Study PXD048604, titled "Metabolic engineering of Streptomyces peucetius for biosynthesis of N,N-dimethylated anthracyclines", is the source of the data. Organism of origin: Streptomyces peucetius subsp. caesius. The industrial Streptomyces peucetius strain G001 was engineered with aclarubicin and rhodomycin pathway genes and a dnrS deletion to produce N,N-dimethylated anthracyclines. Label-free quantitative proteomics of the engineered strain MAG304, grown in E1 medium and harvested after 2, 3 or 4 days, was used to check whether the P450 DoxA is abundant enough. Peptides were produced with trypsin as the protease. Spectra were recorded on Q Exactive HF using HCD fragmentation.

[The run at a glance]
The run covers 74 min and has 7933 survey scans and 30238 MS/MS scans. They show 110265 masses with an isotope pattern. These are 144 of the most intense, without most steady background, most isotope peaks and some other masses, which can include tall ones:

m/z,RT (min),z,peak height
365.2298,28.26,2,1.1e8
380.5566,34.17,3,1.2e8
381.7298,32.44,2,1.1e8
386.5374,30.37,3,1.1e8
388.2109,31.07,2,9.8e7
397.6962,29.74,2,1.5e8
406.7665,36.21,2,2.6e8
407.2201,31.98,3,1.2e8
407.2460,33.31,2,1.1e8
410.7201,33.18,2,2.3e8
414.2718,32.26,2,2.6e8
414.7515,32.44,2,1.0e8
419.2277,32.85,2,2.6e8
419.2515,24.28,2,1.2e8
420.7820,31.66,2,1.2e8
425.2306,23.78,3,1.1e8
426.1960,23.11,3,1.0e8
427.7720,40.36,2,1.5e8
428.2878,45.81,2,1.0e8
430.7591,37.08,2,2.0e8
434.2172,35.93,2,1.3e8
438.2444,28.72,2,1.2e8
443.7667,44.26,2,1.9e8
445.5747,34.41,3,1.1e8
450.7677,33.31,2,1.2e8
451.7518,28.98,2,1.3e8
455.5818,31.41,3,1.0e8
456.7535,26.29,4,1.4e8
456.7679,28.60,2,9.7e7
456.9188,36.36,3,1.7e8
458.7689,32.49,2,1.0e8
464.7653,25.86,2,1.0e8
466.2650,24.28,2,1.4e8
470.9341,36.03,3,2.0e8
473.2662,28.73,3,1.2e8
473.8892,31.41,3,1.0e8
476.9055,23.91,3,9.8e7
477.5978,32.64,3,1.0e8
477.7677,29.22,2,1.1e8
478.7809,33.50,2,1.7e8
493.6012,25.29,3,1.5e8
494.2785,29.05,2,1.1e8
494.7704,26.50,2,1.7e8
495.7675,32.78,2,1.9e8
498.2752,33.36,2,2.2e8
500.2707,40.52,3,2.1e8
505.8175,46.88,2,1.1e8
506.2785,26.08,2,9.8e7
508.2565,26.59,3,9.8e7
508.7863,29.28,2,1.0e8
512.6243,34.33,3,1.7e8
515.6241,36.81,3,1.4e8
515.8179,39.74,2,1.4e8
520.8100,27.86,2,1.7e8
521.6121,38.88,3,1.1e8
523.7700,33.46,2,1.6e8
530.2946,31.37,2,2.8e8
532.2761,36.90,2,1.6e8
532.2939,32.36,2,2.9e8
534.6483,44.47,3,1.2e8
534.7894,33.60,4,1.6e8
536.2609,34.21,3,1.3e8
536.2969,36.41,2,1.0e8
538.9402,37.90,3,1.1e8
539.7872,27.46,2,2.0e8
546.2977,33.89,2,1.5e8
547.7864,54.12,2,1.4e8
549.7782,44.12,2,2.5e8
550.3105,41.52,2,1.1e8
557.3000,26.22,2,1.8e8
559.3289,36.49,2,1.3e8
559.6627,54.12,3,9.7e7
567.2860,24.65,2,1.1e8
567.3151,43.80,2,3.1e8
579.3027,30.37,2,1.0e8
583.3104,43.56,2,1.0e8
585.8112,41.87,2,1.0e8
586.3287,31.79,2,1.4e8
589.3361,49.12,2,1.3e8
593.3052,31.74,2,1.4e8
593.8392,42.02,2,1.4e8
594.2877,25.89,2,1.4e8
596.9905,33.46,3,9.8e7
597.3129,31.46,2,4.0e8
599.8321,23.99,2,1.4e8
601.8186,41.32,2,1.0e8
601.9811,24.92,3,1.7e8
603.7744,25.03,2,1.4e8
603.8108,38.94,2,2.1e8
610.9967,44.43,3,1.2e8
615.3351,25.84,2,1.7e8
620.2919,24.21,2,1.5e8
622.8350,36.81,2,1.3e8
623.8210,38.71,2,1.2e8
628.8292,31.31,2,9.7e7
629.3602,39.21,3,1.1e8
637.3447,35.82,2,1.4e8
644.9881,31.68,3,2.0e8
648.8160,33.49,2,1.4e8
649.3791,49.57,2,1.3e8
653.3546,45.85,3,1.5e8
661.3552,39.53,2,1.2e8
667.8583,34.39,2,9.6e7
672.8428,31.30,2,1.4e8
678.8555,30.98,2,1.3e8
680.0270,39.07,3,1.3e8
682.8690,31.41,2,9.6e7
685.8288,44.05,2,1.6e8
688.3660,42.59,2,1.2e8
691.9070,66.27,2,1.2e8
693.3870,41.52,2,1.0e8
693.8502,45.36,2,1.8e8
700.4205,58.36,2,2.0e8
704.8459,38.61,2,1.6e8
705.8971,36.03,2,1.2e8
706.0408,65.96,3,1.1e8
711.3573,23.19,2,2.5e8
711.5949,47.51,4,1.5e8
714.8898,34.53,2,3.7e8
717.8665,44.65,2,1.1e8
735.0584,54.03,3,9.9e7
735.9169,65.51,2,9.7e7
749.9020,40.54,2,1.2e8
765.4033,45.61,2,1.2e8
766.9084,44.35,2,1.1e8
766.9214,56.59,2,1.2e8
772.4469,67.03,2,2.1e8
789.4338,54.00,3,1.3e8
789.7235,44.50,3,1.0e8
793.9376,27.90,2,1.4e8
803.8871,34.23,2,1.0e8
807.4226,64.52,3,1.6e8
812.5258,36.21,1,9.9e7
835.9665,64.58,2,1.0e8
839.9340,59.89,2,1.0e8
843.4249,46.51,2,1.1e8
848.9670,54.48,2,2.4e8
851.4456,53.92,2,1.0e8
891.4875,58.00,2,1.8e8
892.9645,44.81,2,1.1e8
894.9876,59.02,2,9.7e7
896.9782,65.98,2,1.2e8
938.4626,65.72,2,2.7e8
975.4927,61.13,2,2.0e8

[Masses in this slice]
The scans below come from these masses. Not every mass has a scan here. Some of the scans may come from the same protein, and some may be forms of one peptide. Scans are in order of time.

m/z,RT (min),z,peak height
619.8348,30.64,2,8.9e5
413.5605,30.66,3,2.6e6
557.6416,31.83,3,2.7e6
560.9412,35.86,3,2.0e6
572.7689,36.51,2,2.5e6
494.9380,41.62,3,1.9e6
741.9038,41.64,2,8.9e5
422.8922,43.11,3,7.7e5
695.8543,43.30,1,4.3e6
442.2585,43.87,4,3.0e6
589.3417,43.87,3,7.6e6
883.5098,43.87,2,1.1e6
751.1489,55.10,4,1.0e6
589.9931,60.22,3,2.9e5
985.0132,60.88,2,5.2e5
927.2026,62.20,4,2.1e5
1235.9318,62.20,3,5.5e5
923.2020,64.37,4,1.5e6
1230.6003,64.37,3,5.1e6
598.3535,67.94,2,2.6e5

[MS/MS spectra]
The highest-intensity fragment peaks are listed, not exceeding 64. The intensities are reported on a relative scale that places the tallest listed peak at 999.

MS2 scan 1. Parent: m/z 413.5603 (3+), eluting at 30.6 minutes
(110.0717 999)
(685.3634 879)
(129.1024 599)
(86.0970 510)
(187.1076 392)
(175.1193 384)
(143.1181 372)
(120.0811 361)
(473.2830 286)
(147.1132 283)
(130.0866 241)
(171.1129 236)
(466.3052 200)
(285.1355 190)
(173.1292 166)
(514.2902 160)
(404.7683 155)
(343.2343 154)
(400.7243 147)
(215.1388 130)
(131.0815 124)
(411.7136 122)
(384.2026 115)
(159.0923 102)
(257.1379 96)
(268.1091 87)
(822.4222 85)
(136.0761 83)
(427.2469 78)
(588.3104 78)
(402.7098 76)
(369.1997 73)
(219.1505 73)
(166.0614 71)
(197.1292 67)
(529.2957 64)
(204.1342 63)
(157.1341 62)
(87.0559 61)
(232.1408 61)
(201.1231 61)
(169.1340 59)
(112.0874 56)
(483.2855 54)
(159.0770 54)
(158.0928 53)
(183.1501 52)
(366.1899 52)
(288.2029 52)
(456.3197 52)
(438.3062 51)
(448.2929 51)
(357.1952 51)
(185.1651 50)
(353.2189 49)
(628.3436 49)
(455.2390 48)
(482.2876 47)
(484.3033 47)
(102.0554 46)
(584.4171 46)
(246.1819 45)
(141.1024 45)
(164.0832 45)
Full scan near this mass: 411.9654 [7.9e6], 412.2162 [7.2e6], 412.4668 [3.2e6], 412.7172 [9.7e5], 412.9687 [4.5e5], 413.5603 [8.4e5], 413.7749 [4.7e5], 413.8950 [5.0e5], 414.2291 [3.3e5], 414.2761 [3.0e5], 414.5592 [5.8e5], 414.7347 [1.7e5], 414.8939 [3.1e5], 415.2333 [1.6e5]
First choice: VAVFHPDAQVR
Probability: 0.99
What each peak is:
110.0717  H immonium
112.0874  R-NH3 immonium
120.0811  F immonium
143.1181  a2
158.0928  y1-NH3
171.1129  b2
175.1193  y1
257.1379  internal-FH-CO
285.1355  internal-FH
384.2026  internal-VFH
402.7098  y7-H2O++
411.7136  y7++
455.2390  internal-AVFH
473.2830  y4
588.3104  y5
685.3634  y6
822.4222  y7

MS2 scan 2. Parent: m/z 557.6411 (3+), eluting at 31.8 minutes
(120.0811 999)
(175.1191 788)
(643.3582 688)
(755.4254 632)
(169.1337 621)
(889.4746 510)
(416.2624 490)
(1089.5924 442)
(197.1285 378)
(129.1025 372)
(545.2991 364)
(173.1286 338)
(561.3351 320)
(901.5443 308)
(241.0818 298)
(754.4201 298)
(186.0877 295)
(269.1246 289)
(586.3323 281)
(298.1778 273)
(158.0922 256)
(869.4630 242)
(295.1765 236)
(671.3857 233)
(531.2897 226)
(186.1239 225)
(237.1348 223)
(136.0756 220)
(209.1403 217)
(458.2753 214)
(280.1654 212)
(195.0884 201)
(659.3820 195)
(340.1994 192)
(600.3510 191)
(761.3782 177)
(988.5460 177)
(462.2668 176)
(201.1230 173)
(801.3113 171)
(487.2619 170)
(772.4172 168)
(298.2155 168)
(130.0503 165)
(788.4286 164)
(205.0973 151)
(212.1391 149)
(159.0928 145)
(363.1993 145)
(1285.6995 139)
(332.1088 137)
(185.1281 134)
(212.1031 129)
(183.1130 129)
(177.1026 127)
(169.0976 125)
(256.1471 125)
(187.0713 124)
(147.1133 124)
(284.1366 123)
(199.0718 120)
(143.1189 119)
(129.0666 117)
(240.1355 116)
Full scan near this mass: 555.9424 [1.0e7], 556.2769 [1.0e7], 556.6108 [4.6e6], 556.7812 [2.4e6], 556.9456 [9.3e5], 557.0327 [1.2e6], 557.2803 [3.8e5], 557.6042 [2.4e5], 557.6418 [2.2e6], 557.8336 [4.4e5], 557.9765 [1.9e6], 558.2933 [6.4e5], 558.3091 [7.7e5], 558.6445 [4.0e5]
First choice: [+57.0215]-AGTVPVTVTEKDGALR
Probability: 0.75
Other possibilities: none of these (confidence 0.25)
What each peak is:
129.0666  b1
158.0922  a2
175.1191  y1
186.0877  b2
269.1246  b3-H2O
280.1654  internal-TVP-H2O
298.1778  internal-TVP
416.2624  y4
462.2668  y13+++
531.2897  y5
545.2991  y10++
643.3582  y12++
659.3820  y6
788.4286  y7
889.4746  y8
988.5460  y9
1089.5924  y10

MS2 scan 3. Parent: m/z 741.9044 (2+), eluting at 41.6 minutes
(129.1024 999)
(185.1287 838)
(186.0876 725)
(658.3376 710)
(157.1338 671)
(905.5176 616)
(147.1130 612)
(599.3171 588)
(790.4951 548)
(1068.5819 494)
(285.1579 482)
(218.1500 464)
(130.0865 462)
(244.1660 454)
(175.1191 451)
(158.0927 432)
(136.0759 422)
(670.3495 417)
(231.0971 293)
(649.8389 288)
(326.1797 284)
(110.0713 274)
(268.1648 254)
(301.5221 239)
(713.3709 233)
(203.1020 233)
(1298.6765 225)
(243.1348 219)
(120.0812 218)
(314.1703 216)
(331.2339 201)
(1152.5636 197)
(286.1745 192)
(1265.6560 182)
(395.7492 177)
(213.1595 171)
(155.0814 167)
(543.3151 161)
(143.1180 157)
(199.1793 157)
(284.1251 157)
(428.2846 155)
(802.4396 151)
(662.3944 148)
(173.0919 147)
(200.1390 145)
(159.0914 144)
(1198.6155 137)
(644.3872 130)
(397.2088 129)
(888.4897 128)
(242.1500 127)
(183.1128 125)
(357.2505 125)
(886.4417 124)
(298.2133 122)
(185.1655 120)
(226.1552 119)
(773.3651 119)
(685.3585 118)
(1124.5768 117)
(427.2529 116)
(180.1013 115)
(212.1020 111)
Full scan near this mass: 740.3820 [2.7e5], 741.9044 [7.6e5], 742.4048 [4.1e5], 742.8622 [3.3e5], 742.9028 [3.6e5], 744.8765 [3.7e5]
First choice: LATEYN[+0.9840]GRFVLAK
Probability: 0.99
What each peak is:
120.0812  F immonium
129.1024  y1-H2O
130.0865  y1-NH3
136.0759  Y immonium
147.1130  y1
155.0814  internal-AT-H2O
157.1338  a2
173.0919  internal-AT
185.1287  b2
185.1655  internal-VL-CO
200.1390  y2-H2O
203.1020  internal-TE-CO
213.1595  internal-VL
218.1500  y2
231.0971  internal-TE
268.1648  b3-H2O
286.1745  b3
331.2339  y3
395.7492  y7++
397.2088  b4-H2O
599.3171  y10++
649.8389  y11++
685.3585  y12++
790.4951  y7
888.4897  y8-NH3
905.5176  y8
1068.5819  y9
1124.5768  a10
1152.5636  b10
1265.6560  b11
1298.6765  y11

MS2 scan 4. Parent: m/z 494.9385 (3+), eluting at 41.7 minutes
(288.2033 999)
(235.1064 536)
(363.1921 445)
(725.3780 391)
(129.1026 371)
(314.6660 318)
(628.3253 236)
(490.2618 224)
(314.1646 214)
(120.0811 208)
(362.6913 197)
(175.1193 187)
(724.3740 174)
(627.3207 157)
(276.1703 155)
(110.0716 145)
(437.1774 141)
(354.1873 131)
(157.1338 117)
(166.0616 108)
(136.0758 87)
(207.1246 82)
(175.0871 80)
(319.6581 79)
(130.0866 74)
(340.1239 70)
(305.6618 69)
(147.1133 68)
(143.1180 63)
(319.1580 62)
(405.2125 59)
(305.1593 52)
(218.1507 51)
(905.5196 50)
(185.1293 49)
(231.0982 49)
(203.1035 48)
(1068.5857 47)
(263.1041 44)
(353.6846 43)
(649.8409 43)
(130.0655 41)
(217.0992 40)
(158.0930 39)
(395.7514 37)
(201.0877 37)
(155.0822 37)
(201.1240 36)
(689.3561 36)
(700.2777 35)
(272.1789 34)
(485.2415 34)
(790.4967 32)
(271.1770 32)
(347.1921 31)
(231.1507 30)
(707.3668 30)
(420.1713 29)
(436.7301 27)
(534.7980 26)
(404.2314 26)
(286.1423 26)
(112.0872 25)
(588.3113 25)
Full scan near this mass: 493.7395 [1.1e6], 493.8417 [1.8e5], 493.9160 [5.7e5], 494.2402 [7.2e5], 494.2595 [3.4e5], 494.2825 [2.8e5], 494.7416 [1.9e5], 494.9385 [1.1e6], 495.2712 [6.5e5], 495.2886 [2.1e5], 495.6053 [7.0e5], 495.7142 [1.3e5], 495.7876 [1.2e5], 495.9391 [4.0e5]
The same neutral mass as scan 3, at another charge and at about the same time. The peaks in common include that scan's b2, y1, y2, y7, y7++, y8, y9 and y11++.
First choice: LATEYN[+0.9840]GRFVLAK
Probability: 0.85
Other possibilities: none of these (confidence 0.15)
What each peak is:
112.0872  R-NH3 immonium
120.0811  F immonium
129.1026  y1-H2O
130.0866  y1-NH3
136.0758  Y immonium
147.1133  y1
157.1338  a2
185.1293  b2
201.1240  y2-NH3
218.1507  y2
395.7514  y7++
534.7980  y9++
649.8409  y11++
790.4967  y7
905.5196  y8
1068.5857  y9

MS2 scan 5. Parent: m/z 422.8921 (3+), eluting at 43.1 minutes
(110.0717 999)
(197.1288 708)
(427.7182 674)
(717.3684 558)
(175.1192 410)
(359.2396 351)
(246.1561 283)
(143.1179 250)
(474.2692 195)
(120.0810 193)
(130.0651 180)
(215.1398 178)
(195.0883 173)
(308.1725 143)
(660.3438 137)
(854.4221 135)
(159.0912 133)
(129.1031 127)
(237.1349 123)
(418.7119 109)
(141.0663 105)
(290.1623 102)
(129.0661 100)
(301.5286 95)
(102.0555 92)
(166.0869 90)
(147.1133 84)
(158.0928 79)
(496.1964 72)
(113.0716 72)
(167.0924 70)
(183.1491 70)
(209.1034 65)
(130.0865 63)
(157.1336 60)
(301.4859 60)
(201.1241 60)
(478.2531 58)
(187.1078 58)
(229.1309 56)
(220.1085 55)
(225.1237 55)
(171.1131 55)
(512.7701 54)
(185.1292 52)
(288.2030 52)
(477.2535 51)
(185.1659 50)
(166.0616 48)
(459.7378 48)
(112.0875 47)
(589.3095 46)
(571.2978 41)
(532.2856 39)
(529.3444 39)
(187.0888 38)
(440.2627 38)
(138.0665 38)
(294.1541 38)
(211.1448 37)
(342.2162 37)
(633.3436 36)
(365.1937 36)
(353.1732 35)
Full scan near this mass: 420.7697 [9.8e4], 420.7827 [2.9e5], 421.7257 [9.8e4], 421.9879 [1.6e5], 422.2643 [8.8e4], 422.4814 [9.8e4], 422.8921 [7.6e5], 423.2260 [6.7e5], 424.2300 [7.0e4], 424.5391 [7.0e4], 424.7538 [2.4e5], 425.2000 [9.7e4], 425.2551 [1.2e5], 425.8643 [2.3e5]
First choice: ELAVHGWDLAR
Probability: 0.99
What each peak is:
102.0555  a1
110.0717  H immonium
112.0875  R-NH3 immonium
143.1179  internal-AV-CO
157.1336  internal-LA-CO
158.0928  y1-NH3
159.0912  W immonium
167.0924  internal-HG-CO
171.1131  internal-AV
175.1192  y1
185.1292  internal-LA
195.0883  internal-HG
215.1398  a2
225.1237  b2-H2O
229.1309  y2-NH3
237.1349  internal-VH
246.1561  y2
294.1541  internal-VHG
308.1725  internal-AVH
342.2162  y3-NH3
359.2396  y3
365.1937  internal-AVHG
418.7119  y7-H2O++
427.7182  y7++
474.2692  y4
477.2535  y8++
496.1964  internal-HGWD
512.7701  y9++
532.2856  b5-H2O
589.3095  b6-H2O
660.3438  y5
717.3684  y6
854.4221  y7

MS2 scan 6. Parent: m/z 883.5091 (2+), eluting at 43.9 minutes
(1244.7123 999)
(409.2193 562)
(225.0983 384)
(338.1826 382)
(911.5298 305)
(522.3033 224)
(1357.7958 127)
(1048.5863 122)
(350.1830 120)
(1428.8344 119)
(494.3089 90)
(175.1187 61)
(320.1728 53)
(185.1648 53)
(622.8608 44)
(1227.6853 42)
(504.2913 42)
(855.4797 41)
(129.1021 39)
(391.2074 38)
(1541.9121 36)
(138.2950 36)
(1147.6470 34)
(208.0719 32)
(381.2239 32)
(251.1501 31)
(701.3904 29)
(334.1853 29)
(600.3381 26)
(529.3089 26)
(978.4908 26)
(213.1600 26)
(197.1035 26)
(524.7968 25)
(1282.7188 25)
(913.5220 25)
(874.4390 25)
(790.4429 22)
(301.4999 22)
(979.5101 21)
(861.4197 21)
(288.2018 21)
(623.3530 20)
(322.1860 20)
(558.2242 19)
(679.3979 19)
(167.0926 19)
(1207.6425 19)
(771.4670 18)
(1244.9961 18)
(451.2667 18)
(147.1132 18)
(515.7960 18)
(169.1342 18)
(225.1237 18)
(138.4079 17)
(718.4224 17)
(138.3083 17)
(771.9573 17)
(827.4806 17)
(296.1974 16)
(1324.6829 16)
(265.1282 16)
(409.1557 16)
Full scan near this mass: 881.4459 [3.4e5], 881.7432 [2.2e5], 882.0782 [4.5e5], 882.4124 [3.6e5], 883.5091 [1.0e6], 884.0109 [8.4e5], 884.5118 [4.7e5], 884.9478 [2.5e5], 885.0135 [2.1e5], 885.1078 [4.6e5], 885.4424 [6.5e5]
First choice: SHLALPVHPLTAGPSLR
Probability: 0.99
What each peak is:
175.1187  y1
197.1035  a2
225.0983  b2
251.1501  internal-HL
288.2018  y2
320.1728  b3-H2O
322.1860  internal-HLA
334.1853  internal-PVH
338.1826  b3
381.2239  a4
391.2074  b4-H2O
409.2193  b4
494.3089  a5
504.2913  b5-H2O
515.7960  y10-H2O++
522.3033  b5
524.7968  y10++
529.3089  y5
600.3381  y6
622.8608  y12++
679.3979  y13++
701.3904  y7
718.4224  b7
771.4670  y15++
855.4797  b8
911.5298  y9
1048.5863  y10
1147.6470  y11
1227.6853  y12-NH3
1244.7123  y12
1357.7958  y13
1428.8344  y14
1541.9121  y15

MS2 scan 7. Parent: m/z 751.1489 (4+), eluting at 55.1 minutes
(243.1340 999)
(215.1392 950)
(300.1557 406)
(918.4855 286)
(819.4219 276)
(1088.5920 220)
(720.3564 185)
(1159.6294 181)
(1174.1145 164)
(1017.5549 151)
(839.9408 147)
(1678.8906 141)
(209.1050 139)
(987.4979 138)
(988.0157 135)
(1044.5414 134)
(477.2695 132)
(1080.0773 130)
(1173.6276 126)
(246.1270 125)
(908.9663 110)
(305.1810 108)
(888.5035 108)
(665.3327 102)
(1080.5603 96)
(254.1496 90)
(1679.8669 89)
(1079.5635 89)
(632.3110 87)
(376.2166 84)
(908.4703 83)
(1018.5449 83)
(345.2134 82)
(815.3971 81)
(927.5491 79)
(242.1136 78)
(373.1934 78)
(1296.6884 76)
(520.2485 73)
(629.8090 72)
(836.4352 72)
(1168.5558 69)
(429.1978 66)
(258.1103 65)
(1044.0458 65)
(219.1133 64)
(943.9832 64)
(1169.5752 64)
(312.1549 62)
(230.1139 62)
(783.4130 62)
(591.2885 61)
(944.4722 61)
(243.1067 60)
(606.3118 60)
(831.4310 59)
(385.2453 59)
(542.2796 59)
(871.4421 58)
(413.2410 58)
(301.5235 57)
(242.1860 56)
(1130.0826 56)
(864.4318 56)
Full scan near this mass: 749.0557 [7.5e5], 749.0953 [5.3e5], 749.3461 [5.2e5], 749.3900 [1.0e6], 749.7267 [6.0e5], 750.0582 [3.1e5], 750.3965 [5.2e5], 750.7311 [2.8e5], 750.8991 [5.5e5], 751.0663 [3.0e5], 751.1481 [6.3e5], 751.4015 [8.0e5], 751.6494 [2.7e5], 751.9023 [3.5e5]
First choice: IELGEISTALSAHPDVAHAAVVVNETAGTK via the M+1 peak
Probability: 0.99
What each peak is:
209.1050  internal-AH
215.1392  a2
230.1139  internal-TAG
243.1340  b2
300.1557  internal-ELG
305.1810  y3
312.1549  internal-PDV
376.2166  y4
385.2453  a4
413.2410  b4
429.1978  internal-ELGE
477.2695  y5
520.2485  internal-PDVAH
542.2796  b5
591.2885  internal-PDVAHA
606.3118  y6
720.3564  y7
819.4219  y8
831.4310  y17-NH3++
839.9408  y17++
908.4703  y18++
908.9663  y18++ iso1
918.4855  y9
943.9832  y19++
987.4979  y20++
1017.5549  y10
1044.0458  y21++
1044.5414  y21++ iso1
1079.5635  y22++
1088.5920  y11
1130.0826  y23++
1159.6294  y12
1296.6884  y13
1678.8906  y17

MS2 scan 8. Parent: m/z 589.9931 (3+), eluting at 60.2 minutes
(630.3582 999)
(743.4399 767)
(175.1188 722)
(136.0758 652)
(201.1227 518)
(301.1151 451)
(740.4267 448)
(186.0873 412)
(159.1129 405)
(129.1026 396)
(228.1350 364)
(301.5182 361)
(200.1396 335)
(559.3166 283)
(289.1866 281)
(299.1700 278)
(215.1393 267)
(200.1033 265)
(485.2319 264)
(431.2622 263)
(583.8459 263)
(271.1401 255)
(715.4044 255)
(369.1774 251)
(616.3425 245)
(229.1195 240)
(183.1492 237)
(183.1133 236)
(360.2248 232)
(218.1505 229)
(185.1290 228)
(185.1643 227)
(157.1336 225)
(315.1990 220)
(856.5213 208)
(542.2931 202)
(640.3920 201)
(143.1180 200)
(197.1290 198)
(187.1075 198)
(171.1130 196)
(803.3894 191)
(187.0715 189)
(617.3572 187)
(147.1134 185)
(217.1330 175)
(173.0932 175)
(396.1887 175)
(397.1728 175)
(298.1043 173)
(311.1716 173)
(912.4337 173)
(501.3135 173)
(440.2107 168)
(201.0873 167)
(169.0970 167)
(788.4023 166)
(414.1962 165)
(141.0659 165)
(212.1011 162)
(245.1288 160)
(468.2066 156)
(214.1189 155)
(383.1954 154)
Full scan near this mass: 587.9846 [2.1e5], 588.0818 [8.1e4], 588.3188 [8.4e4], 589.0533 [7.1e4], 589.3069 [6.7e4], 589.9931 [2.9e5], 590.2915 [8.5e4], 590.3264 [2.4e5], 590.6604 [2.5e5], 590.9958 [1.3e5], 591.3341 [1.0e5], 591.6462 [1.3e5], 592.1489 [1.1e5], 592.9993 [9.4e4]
First choice: ADNLAIGQELLAQAAAAK
Probability: 0.99
What each peak is:
129.1026  y1-H2O
147.1134  y1
187.0715  b2
200.1396  y2-H2O
201.1227  y2-NH3
214.1189  internal-AAA
218.1505  y2
271.1401  internal-AQA
289.1866  y3
299.1700  internal-NLA
301.1151  b3
360.2248  y4
396.1887  b4-H2O
397.1728  b4-NH3
414.1962  b4
431.2622  y5
468.2066  b5-NH3
485.2319  b5
542.2931  y6-NH3
559.3166  y6
630.3582  y7
743.4399  y8
856.5213  y9
912.4337  b9

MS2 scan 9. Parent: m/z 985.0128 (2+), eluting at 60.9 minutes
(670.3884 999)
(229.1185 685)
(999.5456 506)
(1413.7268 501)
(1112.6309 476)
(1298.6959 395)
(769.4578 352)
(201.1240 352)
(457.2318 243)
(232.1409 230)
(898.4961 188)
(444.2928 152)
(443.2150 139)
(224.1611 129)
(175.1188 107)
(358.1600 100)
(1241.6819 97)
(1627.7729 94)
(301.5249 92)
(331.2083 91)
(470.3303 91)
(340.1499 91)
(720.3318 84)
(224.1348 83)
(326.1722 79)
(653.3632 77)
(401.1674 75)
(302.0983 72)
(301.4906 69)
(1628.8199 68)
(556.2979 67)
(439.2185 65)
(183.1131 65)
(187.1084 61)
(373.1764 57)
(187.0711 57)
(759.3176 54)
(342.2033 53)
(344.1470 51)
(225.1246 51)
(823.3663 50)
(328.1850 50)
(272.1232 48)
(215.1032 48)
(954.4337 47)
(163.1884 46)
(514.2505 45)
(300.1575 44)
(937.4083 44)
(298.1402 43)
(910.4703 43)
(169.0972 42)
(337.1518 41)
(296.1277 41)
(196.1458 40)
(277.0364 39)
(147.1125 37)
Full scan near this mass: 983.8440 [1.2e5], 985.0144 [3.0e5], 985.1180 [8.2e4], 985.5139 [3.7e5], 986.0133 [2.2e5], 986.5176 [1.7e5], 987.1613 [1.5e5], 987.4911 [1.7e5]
First choice: VELDVDGELTEVPELVGR
Probability: 0.99
What each peak is:
175.1188  y1
187.0711  internal-GE
187.1084  internal-DV-CO
201.1240  a2
215.1032  internal-DV
229.1185  b2
232.1409  y2
272.1232  internal-VDG
300.1575  internal-GEL
302.0983  internal-DGE
326.1722  internal-EVP
328.1850  internal-LDV
331.2083  y3
340.1499  internal-ELD-H2O
342.2033  b3
358.1600  internal-ELD
401.1674  internal-VDGE
439.2185  b4-H2O
443.2150  internal-LDVD
444.2928  y4
457.2318  b4
556.2979  b5
653.3632  y6-NH3
670.3884  y6
769.4578  y7
898.4961  y8
999.5456  y9
1112.6309  y10
1241.6819  y11
1298.6959  y12
1413.7268  y13

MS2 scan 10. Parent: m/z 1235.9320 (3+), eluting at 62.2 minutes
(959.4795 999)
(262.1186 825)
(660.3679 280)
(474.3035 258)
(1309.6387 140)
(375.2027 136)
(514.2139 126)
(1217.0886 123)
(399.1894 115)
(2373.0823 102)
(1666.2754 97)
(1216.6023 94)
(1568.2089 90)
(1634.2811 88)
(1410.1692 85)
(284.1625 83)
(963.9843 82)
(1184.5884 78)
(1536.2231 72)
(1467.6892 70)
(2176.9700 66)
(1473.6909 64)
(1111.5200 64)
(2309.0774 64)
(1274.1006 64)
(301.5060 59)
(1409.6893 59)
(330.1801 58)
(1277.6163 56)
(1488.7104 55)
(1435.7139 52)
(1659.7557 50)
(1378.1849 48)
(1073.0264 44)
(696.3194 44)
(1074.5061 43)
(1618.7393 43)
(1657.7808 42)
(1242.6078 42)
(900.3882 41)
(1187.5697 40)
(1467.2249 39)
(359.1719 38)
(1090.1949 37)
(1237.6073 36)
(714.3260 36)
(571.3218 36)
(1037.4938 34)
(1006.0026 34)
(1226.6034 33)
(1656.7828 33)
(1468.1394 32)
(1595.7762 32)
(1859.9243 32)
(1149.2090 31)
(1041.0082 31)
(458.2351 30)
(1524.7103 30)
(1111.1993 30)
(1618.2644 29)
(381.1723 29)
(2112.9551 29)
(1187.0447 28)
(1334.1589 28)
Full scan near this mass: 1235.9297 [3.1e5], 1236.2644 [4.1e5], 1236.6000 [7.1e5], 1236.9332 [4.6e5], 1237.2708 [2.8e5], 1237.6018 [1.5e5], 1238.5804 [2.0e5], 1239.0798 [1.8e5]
First choice: FNLPVSDDSLADSSLAM[+15.9949]GGRPAPFGLDPSDADTVVR
Probability: 0.99
What each peak is:
262.1186  b2
284.1625  internal-PVS
375.2027  b3
399.1894  internal-PVSD
474.3035  y4
514.2139  internal-PVSDD
571.3218  b5
660.3679  y6
959.4795  y9
963.9843  y19++
1037.4938  y20++
1073.0264  y21++
1074.5061  y10
1111.1993  y33+++
1187.5697  y11
1216.6023  y24++
1226.6034  y12-H2O
1274.1006  y25++
1309.6387  y26++
1409.6893  y28++
1467.2249  y29++
1488.7104  y14
1524.7103  y30++
1536.2231  y31-CH4SO++
1568.2089  y31++
1634.2811  y33-CH4SO++
1657.7808  y33-NH3++
1666.2754  y33++

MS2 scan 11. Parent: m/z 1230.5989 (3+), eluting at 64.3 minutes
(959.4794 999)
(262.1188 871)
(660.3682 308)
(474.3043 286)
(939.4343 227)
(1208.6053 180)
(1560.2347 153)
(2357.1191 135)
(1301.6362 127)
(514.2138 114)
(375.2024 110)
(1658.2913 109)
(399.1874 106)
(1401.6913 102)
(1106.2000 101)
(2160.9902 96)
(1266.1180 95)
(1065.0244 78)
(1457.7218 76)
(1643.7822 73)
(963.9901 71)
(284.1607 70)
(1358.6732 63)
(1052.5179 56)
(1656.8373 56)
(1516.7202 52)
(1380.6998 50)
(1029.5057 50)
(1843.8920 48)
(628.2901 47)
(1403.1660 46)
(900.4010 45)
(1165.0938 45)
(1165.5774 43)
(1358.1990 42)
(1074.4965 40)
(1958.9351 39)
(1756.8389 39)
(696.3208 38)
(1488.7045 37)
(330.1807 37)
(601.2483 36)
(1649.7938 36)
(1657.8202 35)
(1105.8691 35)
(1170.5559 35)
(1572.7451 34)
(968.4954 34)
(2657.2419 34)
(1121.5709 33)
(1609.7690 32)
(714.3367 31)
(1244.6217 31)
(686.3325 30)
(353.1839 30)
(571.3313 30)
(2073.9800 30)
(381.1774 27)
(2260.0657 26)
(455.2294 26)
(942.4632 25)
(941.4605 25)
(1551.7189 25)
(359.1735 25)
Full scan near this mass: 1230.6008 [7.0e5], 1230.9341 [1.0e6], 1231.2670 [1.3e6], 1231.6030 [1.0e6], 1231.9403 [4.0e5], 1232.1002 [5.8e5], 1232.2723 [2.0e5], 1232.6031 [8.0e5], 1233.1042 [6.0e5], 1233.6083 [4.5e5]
Relative to scan 10, the neutral mass is about 16.00 Da lighter. Shared peaks include scan 10's b2, b3, b5, y4, y6, y9, y10 and y19++. Moved by the same mass, divided by the ion's charge: scan 10's y20++ to 1029.5057, y21++ to 1065.0244, y24++ to 1208.6053, y25++ to 1266.1180, y26++ to 1301.6362.
First choice: FNLPVSDDSLADSSLAMGGRPAPFGLDPSDADTVVR
Probability: 0.99
What each peak is:
262.1188  b2
284.1607  internal-PVS
375.2024  b3
399.1874  internal-PVSD
455.2294  b4-NH3
474.3043  y4
514.2138  internal-PVSDD
571.3313  b5
601.2483  internal-PVSDDS
660.3682  y6
941.4605  y9-H2O
942.4632  y9-NH3
959.4794  y9
963.9901  y19++
1029.5057  y20++
1065.0244  y21++
1074.4965  y10
1105.8691  y33+++
1106.2000  y33+++ iso1
1121.5709  y22++
1165.0938  y23++
1170.5559  y11-NH3
1208.6053  y24++
1244.6217  y12
1266.1180  y25++
1301.6362  y26++
1401.6913  y28++
1516.7202  y30++
1551.7189  y31-NH3++
1560.2347  y31++
1609.7690  y32++
1649.7938  y33-NH3++
1656.8373  y16
1658.2913  y33++

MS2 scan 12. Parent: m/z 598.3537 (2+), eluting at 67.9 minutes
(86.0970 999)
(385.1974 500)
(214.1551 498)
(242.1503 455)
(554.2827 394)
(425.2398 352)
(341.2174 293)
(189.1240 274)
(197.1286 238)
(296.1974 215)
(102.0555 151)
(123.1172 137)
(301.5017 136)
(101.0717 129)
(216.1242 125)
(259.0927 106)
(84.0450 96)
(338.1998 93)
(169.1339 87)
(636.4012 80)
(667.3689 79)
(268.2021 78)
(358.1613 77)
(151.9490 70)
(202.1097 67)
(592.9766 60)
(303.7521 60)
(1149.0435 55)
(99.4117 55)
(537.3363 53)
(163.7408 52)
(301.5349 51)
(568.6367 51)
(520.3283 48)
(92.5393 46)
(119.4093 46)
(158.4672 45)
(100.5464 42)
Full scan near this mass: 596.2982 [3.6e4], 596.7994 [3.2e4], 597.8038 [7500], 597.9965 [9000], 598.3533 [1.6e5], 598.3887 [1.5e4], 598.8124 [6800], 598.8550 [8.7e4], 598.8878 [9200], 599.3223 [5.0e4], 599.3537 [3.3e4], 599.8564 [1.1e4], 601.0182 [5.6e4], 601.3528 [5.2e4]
First choice: [+57.0215]-ALVPVVEELLG
Probability: 0.55
Other possibilities: none of these (confidence 0.45)
What each peak is:
84.0450  E-H2O immonium
86.0970  L/I immonium
101.0717  a1
102.0555  E immonium
169.1339  internal-VP-CO
189.1240  y2
197.1286  internal-VP
214.1551  a2
242.1503  b2
259.0927  internal-EE
296.1974  internal-VPV
341.2174  b3
358.1613  internal-VEE
425.2398  internal-PVVE
537.3363  b5
554.2827  internal-PVVEE
636.4012  b6
667.3689  internal-PVVEEL

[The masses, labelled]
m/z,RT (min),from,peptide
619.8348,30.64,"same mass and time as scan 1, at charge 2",VAVFHPDAQVR
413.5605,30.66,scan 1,VAVFHPDAQVR
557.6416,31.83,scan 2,[+57.0215]-AGTVPVTVTEKDGALR (uncertain)
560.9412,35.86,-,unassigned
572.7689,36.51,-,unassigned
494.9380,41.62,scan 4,LATEYN[+0.9840]GRFVLAK
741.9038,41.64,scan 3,LATEYN[+0.9840]GRFVLAK
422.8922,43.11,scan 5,ELAVHGWDLAR
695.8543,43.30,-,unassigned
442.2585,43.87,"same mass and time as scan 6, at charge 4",SHLALPVHPLTAGPSLR
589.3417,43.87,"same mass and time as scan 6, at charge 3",SHLALPVHPLTAGPSLR
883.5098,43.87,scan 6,SHLALPVHPLTAGPSLR
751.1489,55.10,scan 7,IELGEISTALSAHPDVAHAAVVVNETAGTK via the M+1 peak
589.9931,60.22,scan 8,ADNLAIGQELLAQAAAAK
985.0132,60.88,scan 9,VELDVDGELTEVPELVGR
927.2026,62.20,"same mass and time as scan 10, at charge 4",FNLPVSDDSLADSSLAM[+15.9949]GGRPAPFGLDPSDADTVVR
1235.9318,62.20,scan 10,FNLPVSDDSLADSSLAM[+15.9949]GGRPAPFGLDPSDADTVVR
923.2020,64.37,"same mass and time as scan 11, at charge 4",FNLPVSDDSLADSSLAMGGRPAPFGLDPSDADTVVR
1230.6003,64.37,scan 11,FNLPVSDDSLADSSLAMGGRPAPFGLDPSDADTVVR
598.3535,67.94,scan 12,[+57.0215]-ALVPVVEELLG (uncertain)